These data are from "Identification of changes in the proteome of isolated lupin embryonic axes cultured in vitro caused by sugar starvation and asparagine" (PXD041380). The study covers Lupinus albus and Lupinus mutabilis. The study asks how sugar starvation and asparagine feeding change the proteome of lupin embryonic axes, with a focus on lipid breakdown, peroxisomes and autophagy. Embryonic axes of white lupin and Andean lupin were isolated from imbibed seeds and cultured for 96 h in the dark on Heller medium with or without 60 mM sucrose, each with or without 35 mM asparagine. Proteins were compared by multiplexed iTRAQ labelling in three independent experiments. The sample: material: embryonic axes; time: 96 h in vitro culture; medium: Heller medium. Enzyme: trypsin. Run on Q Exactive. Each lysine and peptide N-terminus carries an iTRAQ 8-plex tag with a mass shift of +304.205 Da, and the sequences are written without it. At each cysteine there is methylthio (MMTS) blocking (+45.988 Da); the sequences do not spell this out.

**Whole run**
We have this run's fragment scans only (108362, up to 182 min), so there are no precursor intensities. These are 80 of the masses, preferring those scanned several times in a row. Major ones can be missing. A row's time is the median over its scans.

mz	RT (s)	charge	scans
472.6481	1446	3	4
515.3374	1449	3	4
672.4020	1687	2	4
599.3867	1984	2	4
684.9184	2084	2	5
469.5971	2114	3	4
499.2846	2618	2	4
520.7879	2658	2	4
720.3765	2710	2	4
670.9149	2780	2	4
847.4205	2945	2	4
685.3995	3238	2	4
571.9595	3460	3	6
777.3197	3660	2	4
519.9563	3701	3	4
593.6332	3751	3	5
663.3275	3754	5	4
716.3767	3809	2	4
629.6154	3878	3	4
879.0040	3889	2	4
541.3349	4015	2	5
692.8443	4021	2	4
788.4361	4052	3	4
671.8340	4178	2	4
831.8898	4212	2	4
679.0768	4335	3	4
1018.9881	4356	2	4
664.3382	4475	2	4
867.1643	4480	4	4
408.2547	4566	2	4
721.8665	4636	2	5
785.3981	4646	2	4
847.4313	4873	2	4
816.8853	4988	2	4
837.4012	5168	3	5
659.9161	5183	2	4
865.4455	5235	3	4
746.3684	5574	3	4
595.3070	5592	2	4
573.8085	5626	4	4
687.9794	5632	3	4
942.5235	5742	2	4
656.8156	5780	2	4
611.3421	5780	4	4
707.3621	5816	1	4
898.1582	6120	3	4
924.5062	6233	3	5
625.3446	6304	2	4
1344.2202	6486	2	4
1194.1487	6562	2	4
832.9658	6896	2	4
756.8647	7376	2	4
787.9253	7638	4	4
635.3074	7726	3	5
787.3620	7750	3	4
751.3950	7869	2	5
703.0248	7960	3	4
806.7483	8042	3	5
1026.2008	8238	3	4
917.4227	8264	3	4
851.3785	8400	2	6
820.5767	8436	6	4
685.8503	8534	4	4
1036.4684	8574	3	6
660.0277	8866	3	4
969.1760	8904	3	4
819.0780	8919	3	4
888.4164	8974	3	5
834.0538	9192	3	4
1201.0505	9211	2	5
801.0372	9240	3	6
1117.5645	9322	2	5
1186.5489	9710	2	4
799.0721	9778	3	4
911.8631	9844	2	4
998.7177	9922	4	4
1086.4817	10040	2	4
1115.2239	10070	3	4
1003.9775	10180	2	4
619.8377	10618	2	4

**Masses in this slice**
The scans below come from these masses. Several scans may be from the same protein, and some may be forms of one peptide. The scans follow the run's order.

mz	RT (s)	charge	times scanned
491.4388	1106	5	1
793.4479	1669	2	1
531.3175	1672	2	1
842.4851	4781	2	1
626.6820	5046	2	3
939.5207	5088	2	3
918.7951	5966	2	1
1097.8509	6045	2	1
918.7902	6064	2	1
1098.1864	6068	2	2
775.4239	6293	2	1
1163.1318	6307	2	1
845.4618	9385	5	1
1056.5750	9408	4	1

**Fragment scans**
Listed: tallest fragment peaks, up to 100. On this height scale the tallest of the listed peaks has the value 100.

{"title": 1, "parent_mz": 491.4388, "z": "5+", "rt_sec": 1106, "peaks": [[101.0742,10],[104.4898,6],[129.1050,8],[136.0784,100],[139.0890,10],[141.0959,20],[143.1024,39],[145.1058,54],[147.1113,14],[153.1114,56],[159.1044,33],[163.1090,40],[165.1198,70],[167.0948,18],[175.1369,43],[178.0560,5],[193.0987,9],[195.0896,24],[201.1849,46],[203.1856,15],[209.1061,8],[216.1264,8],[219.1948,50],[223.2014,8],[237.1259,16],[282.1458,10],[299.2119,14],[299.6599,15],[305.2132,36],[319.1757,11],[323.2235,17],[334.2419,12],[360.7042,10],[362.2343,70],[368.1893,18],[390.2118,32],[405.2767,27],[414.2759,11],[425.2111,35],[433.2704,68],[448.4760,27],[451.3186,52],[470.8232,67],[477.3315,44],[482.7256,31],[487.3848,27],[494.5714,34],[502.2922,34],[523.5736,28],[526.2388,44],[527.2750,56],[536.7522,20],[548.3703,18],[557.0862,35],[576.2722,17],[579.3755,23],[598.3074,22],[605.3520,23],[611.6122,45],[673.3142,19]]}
Putative IDs:
* GASTYTSHGHVSN(+0.98)GGHAHAGSR (probable)
Fragment matches: 319.1757 (y3 +GSR) | 390.2118 (y4 +A) | 527.2750 (y5 +H) | 598.3074 (y6 +A) | 299.6599 (y6++) | 368.1893 (y7++ +H) | 425.2111 (y9++ +GG) | 482.7256 (y10++ +N(+0.98)) | 526.2388 (y11++ +S) | 494.5714 (y15+++) | 523.5736 (y16+++ +S) | 611.6122 (y18+++ +YT) | 362.2343 (b1 +G) | 433.2704 (b2 +A) | 502.2922 (b3-H2O) | 334.2419 (a1) | 405.2767 (a2) | 136.0784 (immonium Y) | 305.2132 (tag ion)

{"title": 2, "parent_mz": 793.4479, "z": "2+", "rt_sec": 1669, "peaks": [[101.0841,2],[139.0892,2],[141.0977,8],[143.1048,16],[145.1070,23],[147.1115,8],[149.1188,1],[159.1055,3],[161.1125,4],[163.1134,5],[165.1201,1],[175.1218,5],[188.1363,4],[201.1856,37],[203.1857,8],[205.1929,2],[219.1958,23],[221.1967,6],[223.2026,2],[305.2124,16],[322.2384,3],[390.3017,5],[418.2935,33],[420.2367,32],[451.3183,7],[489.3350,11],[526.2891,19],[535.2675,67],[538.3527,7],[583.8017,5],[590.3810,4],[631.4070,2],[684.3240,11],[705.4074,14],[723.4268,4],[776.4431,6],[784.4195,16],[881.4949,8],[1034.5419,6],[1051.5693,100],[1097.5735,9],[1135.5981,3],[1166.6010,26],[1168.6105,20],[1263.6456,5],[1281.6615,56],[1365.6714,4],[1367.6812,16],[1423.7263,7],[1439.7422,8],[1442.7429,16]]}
Putative IDs:
* IATDASGQSK (probable)
Fragment matches: 451.3183 (y1 +K) | 538.3527 (y2 +S) | 723.4268 (y4 +GQ) | 881.4949 (y6 +AS) | 1097.5735 (y8 +TD) | 1168.6105 (y9 +A) | 418.2935 (b1 +I) | 489.3350 (b2 +A) | 590.3810 (b3 +T) | 705.4074 (b4 +D) | 776.4431 (b5 +A) | 1135.5981 (b9) | 390.3017 (a1) | 305.2124 (tag ion)

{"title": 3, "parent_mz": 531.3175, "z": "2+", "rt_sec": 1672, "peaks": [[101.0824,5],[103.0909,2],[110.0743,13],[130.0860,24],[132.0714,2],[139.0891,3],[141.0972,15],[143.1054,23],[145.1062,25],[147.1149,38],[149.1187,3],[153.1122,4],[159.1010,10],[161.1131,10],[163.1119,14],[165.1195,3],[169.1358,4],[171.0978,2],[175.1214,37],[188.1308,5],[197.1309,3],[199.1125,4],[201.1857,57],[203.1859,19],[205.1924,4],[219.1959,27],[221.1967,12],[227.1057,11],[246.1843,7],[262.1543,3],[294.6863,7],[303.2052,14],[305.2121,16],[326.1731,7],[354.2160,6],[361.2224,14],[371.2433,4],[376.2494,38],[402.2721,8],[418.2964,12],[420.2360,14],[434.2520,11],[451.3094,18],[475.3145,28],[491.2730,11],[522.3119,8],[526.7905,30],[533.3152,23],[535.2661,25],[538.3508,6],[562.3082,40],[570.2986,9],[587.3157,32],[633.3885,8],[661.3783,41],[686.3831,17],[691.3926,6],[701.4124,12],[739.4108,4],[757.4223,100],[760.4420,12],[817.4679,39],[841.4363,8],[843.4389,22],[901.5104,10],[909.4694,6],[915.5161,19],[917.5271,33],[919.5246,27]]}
Putative IDs:
* AVPEVSR (favoured)
Fragment matches: 175.1214 (y1 +R) | 262.1543 (y2 +S) | 361.2224 (y3 +V) | 587.3157 (y5 +PE) | 686.3831 (y6 +V) | 376.2494 (b1 +A) | 475.3145 (b2 +V) | 701.4124 (b4 +PE) | 570.2986 (y5-NH3) | 522.3119 (precursor-H2O++) | 305.2121 (tag ion)

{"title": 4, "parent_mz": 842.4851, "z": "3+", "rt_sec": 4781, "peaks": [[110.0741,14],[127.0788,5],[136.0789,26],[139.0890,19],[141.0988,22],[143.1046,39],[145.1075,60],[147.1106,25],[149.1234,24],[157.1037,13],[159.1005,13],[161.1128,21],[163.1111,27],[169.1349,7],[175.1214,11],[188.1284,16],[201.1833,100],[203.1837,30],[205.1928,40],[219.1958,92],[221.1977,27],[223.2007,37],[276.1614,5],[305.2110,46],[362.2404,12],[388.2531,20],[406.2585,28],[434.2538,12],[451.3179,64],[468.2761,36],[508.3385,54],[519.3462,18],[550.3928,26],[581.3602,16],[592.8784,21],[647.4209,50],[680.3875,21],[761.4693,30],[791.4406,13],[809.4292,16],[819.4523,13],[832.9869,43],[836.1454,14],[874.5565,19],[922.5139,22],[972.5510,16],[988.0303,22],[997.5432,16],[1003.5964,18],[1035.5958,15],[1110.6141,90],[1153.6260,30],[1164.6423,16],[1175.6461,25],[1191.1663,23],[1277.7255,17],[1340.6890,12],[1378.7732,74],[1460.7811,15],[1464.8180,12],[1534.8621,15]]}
Putative IDs:
* YLSSLEVEDSKDVK picked at isotope +1 (favoured)
Fragment matches: 451.3179 (y1 +K) | 550.3928 (y2 +V) | 592.8784 (y5++ +SKD) | 972.5510 (y12++) | 468.2761 (b1 +Y) | 581.3602 (b2 +L) | 997.5432 (b6) | 1340.6890 (b9 +VED) | 988.0303 (b12++ +SKD) | 836.1454 (precursor-H2O+++) | 305.2110 (tag ion)

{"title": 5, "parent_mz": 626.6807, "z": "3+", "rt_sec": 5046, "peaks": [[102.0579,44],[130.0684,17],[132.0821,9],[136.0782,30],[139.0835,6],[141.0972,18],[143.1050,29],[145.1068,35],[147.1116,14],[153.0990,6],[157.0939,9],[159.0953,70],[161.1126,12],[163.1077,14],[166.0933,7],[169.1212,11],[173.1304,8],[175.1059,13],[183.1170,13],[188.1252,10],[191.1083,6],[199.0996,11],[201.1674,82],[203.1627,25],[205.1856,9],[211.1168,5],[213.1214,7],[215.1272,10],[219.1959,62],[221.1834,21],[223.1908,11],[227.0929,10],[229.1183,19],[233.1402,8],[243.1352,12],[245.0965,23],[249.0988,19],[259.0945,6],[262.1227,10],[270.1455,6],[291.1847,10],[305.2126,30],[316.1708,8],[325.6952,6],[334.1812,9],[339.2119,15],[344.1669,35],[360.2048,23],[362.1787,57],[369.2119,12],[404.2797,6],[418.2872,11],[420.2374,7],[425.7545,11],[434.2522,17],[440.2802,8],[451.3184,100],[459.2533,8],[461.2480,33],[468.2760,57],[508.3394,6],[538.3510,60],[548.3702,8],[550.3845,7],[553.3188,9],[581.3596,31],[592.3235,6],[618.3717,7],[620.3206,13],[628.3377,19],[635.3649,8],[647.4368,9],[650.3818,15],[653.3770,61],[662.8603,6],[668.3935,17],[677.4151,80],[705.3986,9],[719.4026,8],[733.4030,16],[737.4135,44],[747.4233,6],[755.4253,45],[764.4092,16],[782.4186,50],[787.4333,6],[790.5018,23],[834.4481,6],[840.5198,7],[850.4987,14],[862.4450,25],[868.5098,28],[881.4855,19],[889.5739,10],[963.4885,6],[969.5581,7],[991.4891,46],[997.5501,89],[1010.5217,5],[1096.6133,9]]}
Putative IDs:
* YLSSLEVEDSK (secure)
Fragment matches: 451.3184 (y1 +K) | 538.3510 (y2 +S) | 653.3770 (y3 +D) | 782.4186 (y4 +E) | 881.4855 (y5 +V) | 1010.5217 (y6 +E) | 468.2760 (b1 +Y) | 581.3596 (b2 +L) | 668.3935 (b3 +S) | 755.4253 (b4 +S) | 868.5098 (b5 +L) | 997.5501 (b6 +E) | 1096.6133 (b7 +V) | 635.3649 (y3-H2O) | 764.4092 (y4-H2O) | 650.3818 (b3-H2O) | 737.4135 (b4-H2O) | 850.4987 (b5-H2O) | 440.2802 (a1) | 969.5581 (a6) | 136.0782 (immonium Y) | 305.2126 (tag ion)

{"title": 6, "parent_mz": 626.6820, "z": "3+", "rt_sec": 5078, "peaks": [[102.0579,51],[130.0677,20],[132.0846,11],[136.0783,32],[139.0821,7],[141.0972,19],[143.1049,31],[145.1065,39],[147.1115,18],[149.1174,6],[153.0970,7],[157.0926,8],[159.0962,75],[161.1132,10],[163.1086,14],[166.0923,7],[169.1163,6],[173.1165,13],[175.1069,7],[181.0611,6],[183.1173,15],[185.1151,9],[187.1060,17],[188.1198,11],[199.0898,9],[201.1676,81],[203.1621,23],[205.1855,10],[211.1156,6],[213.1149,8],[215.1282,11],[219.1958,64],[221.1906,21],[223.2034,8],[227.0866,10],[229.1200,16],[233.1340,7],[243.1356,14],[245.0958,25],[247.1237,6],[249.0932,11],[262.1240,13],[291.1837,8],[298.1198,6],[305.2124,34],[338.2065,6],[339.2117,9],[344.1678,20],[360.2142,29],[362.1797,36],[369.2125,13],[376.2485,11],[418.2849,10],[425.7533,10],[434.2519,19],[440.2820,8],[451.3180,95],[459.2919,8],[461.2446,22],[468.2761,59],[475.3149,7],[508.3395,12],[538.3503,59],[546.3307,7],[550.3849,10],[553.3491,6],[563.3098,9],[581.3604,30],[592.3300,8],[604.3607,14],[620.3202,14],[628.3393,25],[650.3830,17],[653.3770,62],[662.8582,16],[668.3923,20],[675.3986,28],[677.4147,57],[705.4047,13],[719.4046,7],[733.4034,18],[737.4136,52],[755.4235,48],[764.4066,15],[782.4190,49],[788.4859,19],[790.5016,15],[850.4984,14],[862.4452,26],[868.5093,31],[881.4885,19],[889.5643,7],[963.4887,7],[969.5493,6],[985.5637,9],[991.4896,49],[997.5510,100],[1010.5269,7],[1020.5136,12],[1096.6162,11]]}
Same precursor as scan 5. Shared peaks include that scan's b6, b7, y1, y2, y3, y4, y5 and y6.
Putative IDs:
* YLSSLEVEDSK (secure)
Fragment matches: 451.3180 (y1 +K) | 538.3503 (y2 +S) | 653.3770 (y3 +D) | 782.4190 (y4 +E) | 881.4885 (y5 +V) | 1010.5269 (y6 +E) | 468.2761 (b1 +Y) | 581.3604 (b2 +L) | 668.3923 (b3 +S) | 755.4235 (b4 +S) | 868.5093 (b5 +L) | 997.5510 (b6 +E) | 1096.6162 (b7 +V) | 764.4066 (y4-H2O) | 650.3830 (b3-H2O) | 737.4136 (b4-H2O) | 850.4984 (b5-H2O) | 440.2820 (a1) | 969.5493 (a6) | 136.0783 (immonium Y) | 305.2124 (tag ion)

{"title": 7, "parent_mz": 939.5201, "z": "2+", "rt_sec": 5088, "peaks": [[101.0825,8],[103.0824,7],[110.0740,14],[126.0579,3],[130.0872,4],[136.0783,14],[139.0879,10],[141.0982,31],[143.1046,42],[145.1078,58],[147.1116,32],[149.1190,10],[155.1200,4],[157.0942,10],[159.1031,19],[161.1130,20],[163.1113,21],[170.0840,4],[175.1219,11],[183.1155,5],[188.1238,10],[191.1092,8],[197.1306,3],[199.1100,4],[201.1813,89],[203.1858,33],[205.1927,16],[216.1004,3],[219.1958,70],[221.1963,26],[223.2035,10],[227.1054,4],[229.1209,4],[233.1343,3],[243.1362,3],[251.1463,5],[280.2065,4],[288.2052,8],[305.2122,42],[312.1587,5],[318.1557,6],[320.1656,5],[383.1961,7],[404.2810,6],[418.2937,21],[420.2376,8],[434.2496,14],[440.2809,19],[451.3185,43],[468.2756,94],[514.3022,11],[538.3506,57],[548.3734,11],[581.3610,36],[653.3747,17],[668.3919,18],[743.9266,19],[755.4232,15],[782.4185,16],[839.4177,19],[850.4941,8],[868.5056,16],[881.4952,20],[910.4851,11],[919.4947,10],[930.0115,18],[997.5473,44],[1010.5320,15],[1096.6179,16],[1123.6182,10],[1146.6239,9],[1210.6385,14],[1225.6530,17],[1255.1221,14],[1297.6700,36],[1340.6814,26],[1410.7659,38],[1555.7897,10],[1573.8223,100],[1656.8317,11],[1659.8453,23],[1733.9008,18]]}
Same neutral mass as scan 6, in a different charge state and at about the same time. Shared peaks include scan 6's b6, b7, y1, y2, y3, y4, y5 and y6.
Putative IDs:
* YLSSLEVEDSK (secure)
Fragment matches: 451.3185 (y1 +K) | 538.3506 (y2 +S) | 653.3747 (y3 +D) | 782.4185 (y4 +E) | 881.4952 (y5 +V) | 1010.5320 (y6 +E) | 1123.6182 (y7 +L) | 1210.6385 (y8 +S) | 1297.6700 (y9 +S) | 1410.7659 (y10 +L) | 468.2756 (b1 +Y) | 581.3610 (b2 +L) | 668.3919 (b3 +S) | 755.4232 (b4 +S) | 868.5056 (b5 +L) | 997.5473 (b6 +E) | 1096.6179 (b7 +V) | 1225.6530 (b8 +E) | 1340.6814 (b9 +D) | 850.4941 (b5-H2O) | 440.2809 (a1) | 136.0783 (immonium Y) | 305.2122 (tag ion)

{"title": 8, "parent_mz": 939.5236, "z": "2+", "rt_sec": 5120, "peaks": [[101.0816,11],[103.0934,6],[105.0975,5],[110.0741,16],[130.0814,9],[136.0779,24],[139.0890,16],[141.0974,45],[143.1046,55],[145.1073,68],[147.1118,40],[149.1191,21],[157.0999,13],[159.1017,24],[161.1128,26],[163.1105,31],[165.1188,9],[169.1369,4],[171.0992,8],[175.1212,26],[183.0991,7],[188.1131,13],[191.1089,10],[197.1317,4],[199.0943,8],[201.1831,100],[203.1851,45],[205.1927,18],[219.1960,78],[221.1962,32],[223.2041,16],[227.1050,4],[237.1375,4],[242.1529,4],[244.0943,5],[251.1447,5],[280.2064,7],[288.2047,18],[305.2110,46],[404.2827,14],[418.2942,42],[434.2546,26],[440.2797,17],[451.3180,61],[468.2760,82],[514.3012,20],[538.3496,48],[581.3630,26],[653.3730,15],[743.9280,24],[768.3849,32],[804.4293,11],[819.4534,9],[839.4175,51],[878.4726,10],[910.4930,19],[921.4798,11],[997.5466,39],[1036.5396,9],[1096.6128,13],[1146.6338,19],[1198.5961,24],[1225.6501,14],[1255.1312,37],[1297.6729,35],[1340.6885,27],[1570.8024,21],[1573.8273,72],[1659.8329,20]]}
The same precursor as scan 7. Shared peaks include that scan's b6, b7, b8, b9, y1, y2, y3 and y9.
Putative IDs:
* YLSSLEVEDSK (secure)
Fragment matches: 451.3180 (y1 +K) | 538.3496 (y2 +S) | 653.3730 (y3 +D) | 1297.6729 (y9) | 468.2760 (b1 +Y) | 581.3630 (b2 +L) | 997.5466 (b6) | 1096.6128 (b7 +V) | 1225.6501 (b8 +E) | 1340.6885 (b9 +D) | 440.2797 (a1) | 136.0779 (immonium Y) | 305.2110 (tag ion)

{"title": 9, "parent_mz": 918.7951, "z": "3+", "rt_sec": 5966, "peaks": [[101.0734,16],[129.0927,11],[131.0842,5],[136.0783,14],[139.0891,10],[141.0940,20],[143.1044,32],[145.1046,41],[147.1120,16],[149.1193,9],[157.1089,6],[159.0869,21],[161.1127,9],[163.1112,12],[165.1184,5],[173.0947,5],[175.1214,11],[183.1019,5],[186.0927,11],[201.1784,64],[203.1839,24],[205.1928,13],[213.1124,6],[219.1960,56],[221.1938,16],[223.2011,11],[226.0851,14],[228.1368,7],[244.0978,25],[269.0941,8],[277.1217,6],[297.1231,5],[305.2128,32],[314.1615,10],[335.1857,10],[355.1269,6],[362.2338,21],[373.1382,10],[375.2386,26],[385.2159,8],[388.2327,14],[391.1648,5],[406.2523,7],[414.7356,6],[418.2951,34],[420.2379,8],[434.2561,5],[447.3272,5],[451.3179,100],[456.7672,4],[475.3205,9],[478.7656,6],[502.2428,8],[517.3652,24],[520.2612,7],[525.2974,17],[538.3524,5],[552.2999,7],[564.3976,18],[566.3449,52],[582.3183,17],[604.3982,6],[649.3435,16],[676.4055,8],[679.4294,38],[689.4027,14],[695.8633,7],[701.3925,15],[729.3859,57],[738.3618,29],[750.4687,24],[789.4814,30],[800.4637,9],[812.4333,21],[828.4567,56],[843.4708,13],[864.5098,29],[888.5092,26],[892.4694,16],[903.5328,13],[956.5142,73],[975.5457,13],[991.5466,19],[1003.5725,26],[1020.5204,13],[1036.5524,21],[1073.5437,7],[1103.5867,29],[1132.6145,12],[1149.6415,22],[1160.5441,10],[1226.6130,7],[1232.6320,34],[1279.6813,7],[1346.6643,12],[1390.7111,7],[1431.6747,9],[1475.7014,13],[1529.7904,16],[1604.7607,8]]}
Putative IDs:
* GYGFVQFENEESAQNAIDK (secure)
Fragment matches: 451.3179 (y1 +K) | 566.3449 (y2 +D) | 679.4294 (y3 +I) | 750.4687 (y4 +A) | 864.5098 (y5 +N) | 1279.6813 (y9) | 362.2338 (b1 +G) | 525.2974 (b2 +Y) | 582.3183 (b3 +G) | 729.3859 (b4 +F) | 828.4567 (b5 +V) | 956.5142 (b6 +Q) | 1103.5867 (b7 +F) | 1232.6320 (b8 +E) | 1346.6643 (b9 +N) | 1475.7014 (b10 +E) | 1604.7607 (b11 +E) | 975.5457 (y6-NH3) | 1390.7111 (y10-H2O) | 695.8633 (y10-H2O++) | 701.3925 (a4) | 800.4637 (a5) | 355.1269 (int(ENE-H2O)) | 373.1382 (int(ENE)) | 136.0783 (immonium Y) | 305.2128 (tag ion)

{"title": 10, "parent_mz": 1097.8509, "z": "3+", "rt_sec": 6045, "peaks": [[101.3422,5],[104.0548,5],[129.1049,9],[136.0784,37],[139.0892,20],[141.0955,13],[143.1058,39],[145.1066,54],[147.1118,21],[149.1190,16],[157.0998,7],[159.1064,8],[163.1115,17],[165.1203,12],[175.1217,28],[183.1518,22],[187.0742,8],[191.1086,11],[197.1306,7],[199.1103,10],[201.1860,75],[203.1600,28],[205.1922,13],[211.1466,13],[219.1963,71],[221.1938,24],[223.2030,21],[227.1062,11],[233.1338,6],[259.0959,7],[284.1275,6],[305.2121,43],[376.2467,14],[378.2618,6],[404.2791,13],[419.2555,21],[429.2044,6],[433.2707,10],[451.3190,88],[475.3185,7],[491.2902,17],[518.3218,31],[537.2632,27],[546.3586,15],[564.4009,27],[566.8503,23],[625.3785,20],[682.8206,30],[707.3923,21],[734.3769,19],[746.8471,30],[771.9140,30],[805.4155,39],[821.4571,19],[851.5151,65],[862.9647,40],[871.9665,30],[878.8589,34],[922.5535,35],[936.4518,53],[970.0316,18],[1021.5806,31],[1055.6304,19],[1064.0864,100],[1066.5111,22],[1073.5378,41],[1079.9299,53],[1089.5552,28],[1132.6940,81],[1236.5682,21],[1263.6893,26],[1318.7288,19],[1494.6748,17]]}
Putative IDs:
* WNEAMHYQECDSEGEPLAGTELK (secure)
Fragment matches: 451.3190 (y1 +K) | 564.4009 (y2 +L) | 851.5151 (y5 +GTE) | 922.5535 (y6 +A) | 518.3218 (y7++ +L) | 1132.6940 (y8 +P) | 566.8503 (y8++) | 1318.7288 (y10 +GE) | 491.2902 (b1 +W) | 734.3769 (b3 +NE) | 805.4155 (b4 +A) | 936.4518 (b5 +M) | 537.2632 (b6++ +H) | 1236.5682 (b7 +Y) | 682.8206 (b8++ +Q) | 104.0548 (immonium M) | 136.0784 (immonium Y) | 305.2121 (tag ion)

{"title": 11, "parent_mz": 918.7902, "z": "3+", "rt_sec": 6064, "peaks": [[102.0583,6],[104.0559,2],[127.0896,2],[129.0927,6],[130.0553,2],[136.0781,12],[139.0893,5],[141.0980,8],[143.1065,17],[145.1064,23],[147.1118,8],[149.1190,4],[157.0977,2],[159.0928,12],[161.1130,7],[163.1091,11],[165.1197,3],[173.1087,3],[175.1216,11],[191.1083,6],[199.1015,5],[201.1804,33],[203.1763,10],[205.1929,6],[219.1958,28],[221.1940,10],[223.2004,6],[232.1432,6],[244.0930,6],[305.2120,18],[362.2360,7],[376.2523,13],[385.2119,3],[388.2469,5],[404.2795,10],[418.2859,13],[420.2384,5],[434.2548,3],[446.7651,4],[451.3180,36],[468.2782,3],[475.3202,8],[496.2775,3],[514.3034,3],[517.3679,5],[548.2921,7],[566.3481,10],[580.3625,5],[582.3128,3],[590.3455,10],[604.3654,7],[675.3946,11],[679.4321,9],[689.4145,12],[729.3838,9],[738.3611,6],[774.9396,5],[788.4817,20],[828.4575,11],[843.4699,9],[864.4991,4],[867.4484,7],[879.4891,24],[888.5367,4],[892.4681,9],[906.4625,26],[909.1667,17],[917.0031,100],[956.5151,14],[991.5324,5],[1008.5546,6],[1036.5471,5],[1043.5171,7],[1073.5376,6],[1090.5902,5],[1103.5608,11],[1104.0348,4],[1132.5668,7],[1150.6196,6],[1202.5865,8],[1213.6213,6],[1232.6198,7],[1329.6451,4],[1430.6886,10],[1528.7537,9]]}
Same precursor as scan 9, but 2 min later. Recurring here: scan 9's b4, b5, b6, b8, y1, y2, y3 and y5.
Putative IDs:
* GYGFVQFENEESAQNAIDK (probable)
Fragment matches: 451.3180 (y1 +K) | 566.3481 (y2 +D) | 679.4321 (y3 +I) | 864.4991 (y5 +NA) | 1150.6196 (y8 +SAQ) | 362.2360 (b1 +G) | 582.3128 (b3 +YG) | 729.3838 (b4 +F) | 828.4575 (b5 +V) | 956.5151 (b6 +Q) | 1103.5608 (b7 +F) | 1232.6198 (b8 +E) | 1329.6451 (b9-NH3) | 136.0781 (immonium Y) | 305.2120 (tag ion)

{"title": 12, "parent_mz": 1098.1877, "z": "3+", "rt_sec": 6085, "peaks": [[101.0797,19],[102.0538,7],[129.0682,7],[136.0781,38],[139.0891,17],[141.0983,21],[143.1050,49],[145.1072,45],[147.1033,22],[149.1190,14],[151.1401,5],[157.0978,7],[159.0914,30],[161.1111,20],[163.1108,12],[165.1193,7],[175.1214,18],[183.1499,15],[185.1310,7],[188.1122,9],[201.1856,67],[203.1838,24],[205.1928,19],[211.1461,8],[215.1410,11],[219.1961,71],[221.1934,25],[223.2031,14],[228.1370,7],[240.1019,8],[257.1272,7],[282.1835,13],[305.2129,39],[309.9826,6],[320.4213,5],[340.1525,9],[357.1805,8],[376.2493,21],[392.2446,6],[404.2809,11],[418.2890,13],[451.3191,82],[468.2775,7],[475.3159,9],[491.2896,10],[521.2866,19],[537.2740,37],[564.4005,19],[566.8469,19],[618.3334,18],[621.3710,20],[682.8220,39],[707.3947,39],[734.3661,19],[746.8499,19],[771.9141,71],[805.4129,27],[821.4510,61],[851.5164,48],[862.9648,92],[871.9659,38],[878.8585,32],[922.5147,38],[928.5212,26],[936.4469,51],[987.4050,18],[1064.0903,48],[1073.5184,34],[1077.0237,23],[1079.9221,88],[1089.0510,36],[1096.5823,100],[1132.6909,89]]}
Putative IDs:
* WNEAMHYQECDSEGEPLAGTELK picked at isotope +1 (secure)
Fragment matches: 451.3191 (y1 +K) | 564.4005 (y2 +L) | 851.5164 (y5 +GTE) | 1132.6909 (y8 +PLA) | 566.8469 (y8++) | 491.2896 (b1 +W) | 734.3661 (b3 +NE) | 805.4129 (b4 +A) | 936.4469 (b5 +M) | 1073.5184 (b6 +H) | 682.8220 (b8++ +YQ) | 987.4050 (b13++) | 282.1835 (int(PLA)) | 102.0538 (immonium E) | 136.0781 (immonium Y) | 159.0914 (immonium W) | 305.2129 (tag ion)

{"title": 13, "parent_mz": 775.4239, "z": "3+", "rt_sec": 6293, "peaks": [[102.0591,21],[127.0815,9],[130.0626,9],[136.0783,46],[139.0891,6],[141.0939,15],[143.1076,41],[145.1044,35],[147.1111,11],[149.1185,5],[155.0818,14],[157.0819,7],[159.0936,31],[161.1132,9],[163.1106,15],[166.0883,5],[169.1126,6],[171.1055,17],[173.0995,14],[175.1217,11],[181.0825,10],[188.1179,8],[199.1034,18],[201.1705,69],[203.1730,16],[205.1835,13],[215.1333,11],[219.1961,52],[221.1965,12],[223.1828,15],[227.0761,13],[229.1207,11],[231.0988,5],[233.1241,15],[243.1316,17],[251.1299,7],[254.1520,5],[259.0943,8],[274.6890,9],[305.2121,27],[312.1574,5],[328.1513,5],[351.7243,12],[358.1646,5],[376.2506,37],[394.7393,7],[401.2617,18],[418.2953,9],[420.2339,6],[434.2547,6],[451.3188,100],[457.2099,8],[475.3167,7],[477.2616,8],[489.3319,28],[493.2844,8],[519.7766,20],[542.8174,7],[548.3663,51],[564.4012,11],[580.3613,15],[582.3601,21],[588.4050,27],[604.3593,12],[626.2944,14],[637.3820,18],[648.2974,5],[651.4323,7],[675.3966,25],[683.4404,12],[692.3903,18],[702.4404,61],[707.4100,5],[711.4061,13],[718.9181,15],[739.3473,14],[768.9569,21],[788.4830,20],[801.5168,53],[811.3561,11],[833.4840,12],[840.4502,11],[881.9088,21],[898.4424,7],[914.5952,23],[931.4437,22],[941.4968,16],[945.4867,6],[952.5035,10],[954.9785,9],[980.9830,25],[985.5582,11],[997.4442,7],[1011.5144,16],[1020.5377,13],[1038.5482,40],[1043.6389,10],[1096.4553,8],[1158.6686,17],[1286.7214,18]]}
Putative IDs:
* ALVNVLEDQPTEEMK (secure)
Fragment matches: 451.3188 (y1 +K) | 582.3601 (y2 +M) | 711.4061 (y3 +E) | 840.4502 (y4 +E) | 941.4968 (y5 +T) | 1038.5482 (y6 +P) | 519.7766 (y6++) | 376.2506 (b1 +A) | 489.3319 (b2 +L) | 588.4050 (b3 +V) | 702.4404 (b4 +N) | 801.5168 (b5 +V) | 914.5952 (b6 +L) | 1043.6389 (b7 +E) | 1158.6686 (b8 +D) | 1286.7214 (b9 +Q) | 1020.5377 (y6-H2O) | 328.1513 (int(PTE)) | 358.1646 (int(LED)) | 305.2121 (tag ion)

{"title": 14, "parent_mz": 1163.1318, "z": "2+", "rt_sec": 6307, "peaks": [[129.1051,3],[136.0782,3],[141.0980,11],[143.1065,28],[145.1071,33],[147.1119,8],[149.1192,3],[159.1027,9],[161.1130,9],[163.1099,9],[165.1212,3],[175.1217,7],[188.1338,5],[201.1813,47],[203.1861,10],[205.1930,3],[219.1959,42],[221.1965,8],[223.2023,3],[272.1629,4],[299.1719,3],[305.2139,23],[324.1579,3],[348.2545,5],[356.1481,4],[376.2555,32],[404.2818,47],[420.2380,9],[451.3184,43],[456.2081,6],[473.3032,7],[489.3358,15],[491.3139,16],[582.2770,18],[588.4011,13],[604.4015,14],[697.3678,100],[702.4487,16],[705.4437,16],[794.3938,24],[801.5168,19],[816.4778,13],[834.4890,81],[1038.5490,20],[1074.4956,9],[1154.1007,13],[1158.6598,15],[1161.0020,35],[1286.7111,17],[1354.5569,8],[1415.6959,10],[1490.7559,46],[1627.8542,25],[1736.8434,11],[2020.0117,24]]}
Putative IDs:
* ALVNVLEDQPTEEMK picked at isotope +1 (secure)
Fragment matches: 451.3184 (y1 +K) | 1038.5490 (y6) | 1736.8434 (y12) | 376.2555 (b1 +A) | 489.3358 (b2 +L) | 588.4011 (b3 +V) | 702.4487 (b4 +N) | 801.5168 (b5 +V) | 1158.6598 (b8 +LED) | 1286.7111 (b9 +Q) | 348.2545 (a1) | 1154.1007 (precursor-NH3++) | 456.2081 (int(QPTE)) | 305.2139 (tag ion)

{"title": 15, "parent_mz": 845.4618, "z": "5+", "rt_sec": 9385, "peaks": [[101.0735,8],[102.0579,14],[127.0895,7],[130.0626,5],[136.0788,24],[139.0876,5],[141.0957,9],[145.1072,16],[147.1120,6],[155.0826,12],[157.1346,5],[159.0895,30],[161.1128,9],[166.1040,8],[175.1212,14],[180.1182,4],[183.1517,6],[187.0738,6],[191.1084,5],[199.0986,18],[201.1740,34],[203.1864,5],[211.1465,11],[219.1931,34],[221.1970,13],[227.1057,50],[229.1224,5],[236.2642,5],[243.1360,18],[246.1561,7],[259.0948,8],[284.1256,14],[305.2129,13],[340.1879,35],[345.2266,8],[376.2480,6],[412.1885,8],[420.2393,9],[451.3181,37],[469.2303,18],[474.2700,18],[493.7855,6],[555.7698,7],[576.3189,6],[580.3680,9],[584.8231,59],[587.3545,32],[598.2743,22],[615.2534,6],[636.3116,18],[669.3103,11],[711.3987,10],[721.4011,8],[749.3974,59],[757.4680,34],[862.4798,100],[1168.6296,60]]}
Putative IDs:
* DESLIAELEEALN(+0.98)GIEHKPEIIPGEQGIIEVAR picked at isotope +2 (favoured)
* DESLIAELEEALNGIEHKPEIIPGEQGIIEVAR picked at isotope +3 (outside chance)
Fragment matches (best match): 175.1212 (y1 +R) | 246.1561 (y2 +A) | 345.2266 (y3 +V) | 474.2700 (y4 +E) | 587.3545 (y5 +I) | 757.4680 (y7 +GI) | 1168.6296 (y11) | 584.8231 (y11++) | 420.2393 (b1 +D) | 636.3116 (b3 +ES) | 749.3974 (b4 +L) | 862.4798 (b5 +I) | 229.1224 (y4-NH3++) | 721.4011 (a4) | 155.0826 (int(PG)) | 183.1517 (int(IP-CO)) | 187.0738 (int(GE)) | 211.1465 (int(IP)) | 243.1360 (int(EL)) | 259.0948 (int(EE)) | 284.1256 (int(PGE)) | 340.1879 (int(PEI)) | 305.2129 (tag ion)

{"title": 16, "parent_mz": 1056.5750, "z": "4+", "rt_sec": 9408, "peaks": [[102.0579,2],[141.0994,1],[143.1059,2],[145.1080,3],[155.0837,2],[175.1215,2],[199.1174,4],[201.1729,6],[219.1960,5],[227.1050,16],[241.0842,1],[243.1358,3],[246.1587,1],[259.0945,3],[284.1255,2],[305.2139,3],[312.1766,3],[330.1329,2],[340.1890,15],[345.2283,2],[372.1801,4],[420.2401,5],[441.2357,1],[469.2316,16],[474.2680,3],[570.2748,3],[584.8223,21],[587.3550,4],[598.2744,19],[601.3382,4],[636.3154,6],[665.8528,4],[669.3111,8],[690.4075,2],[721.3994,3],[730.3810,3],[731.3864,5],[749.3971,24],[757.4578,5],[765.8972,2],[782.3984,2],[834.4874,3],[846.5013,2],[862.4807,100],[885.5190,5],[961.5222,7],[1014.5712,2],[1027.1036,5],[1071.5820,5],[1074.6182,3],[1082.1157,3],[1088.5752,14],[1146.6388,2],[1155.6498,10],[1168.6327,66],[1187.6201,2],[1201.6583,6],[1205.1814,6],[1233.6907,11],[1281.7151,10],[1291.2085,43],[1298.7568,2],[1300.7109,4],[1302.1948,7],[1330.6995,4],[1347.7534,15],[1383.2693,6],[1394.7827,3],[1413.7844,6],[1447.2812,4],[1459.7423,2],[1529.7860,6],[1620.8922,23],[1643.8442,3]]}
Putative IDs:
* DESLIAELEEALN(+0.98)GIEHKPEIIPGEQGIIEVAR picked at isotope +2 (uncertain)
* DESLIAELEEALNGIEHKPEIIPGEQGIIEVAR picked at isotope +3 (uncertain)
Fragment matches (best match): 175.1215 (y1 +R) | 246.1587 (y2 +A) | 345.2283 (y3 +V) | 474.2680 (y4 +E) | 587.3550 (y5 +I) | 757.4578 (y7 +GI) | 885.5190 (y8 +Q) | 1014.5712 (y9 +E) | 1071.5820 (y10 +G) | 1168.6327 (y11 +P) | 584.8223 (y11++) | 1281.7151 (y12 +I) | 1394.7827 (y13 +I) | 1620.8922 (y15 +PE) | 1027.1036 (y16++ +K) | 420.2401 (b1 +D) | 636.3154 (b3 +ES) | 749.3971 (b4 +L) | 862.4807 (b5 +I) | 731.3864 (b4-H2O) | 721.3994 (a4) | 834.4874 (a5) | 155.0837 (int(PG)) | 227.1050 (int(PE)) | 241.0842 (int(EE-H2O)) | 243.1358 (int(EL)) | 259.0945 (int(EE)) | 284.1255 (int(PGE)) | 330.1329 (int(EEA)) | 340.1890 (int(PEI)) | 372.1801 (int(ELE)) | 305.2139 (tag ion)

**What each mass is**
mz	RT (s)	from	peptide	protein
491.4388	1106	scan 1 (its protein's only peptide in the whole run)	GASTYTSHGHVSN(+0.98)GGHAHAGSR	BHLH domain-containing protein (A0AAV1X3S7) (rests on one peptide)
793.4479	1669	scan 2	IATDASGQSK	Polyadenylate-binding protein (A0A6A4NJU9)
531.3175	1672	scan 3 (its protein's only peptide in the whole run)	AVPEVSR (uncertain)	1-deoxy-D-xylulose-5-phosphate reductoisomerase (A0A6A4PIR3), if the peptide is right (rests on one peptide)
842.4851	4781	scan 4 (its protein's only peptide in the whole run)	YLSSLEVEDSKDVK picked at isotope +1 (uncertain)	Putative nucleosome assembly protein (NAP) (A0A6A4Q3V7), if the peptide is right (rests on one peptide)
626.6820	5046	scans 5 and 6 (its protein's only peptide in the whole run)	YLSSLEVEDSK	Putative nucleosome assembly protein (NAP) (A0A6A4Q3V7) (rests on one peptide)
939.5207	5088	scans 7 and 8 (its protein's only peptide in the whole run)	YLSSLEVEDSK	Putative nucleosome assembly protein (NAP) (A0A6A4Q3V7) (rests on one peptide)
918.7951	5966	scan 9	GYGFVQFENEESAQNAIDK	Polyadenylate-binding protein (A0A6A4NJU9)
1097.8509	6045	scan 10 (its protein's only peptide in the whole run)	WNEAMHYQECDSEGEPLAGTELK	Oxysterol-binding protein (A0AAV1W0I6) (rests on one peptide)
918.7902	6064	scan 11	GYGFVQFENEESAQNAIDK	Polyadenylate-binding protein (A0A6A4NJU9)
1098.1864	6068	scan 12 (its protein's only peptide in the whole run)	WNEAMHYQECDSEGEPLAGTELK picked at isotope +1	Oxysterol-binding protein (A0AAV1W0I6) (rests on one peptide)
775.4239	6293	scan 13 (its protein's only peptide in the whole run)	ALVNVLEDQPTEEMK	Putative C2 domain-containing protein (A0A6A4Q2H7) (rests on one peptide)
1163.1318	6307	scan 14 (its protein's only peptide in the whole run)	ALVNVLEDQPTEEMK picked at isotope +1	Putative C2 domain-containing protein (A0A6A4Q2H7) (rests on one peptide)
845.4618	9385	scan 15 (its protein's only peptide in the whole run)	DESLIAELEEALN(+0.98)GIEHKPEIIPGEQGIIEVAR picked at isotope +2 (uncertain)	1-deoxy-D-xylulose-5-phosphate reductoisomerase (A0A6A4PIR3) (rests on one peptide)
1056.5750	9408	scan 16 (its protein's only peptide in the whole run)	DESLIAELEEALN(+0.98)GIEHKPEIIPGEQGIIEVAR picked at isotope +2 (uncertain)	1-deoxy-D-xylulose-5-phosphate reductoisomerase (A0A6A4PIR3) (rests on one peptide)

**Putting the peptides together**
- Scans 2, 9 and 11: 2 peptides of Polyadenylate-binding protein (Lalb_Chr23g0267201, A0A6A4NJU9, Lupinus albus). These scans cover residues 142-170 of its 631 residues.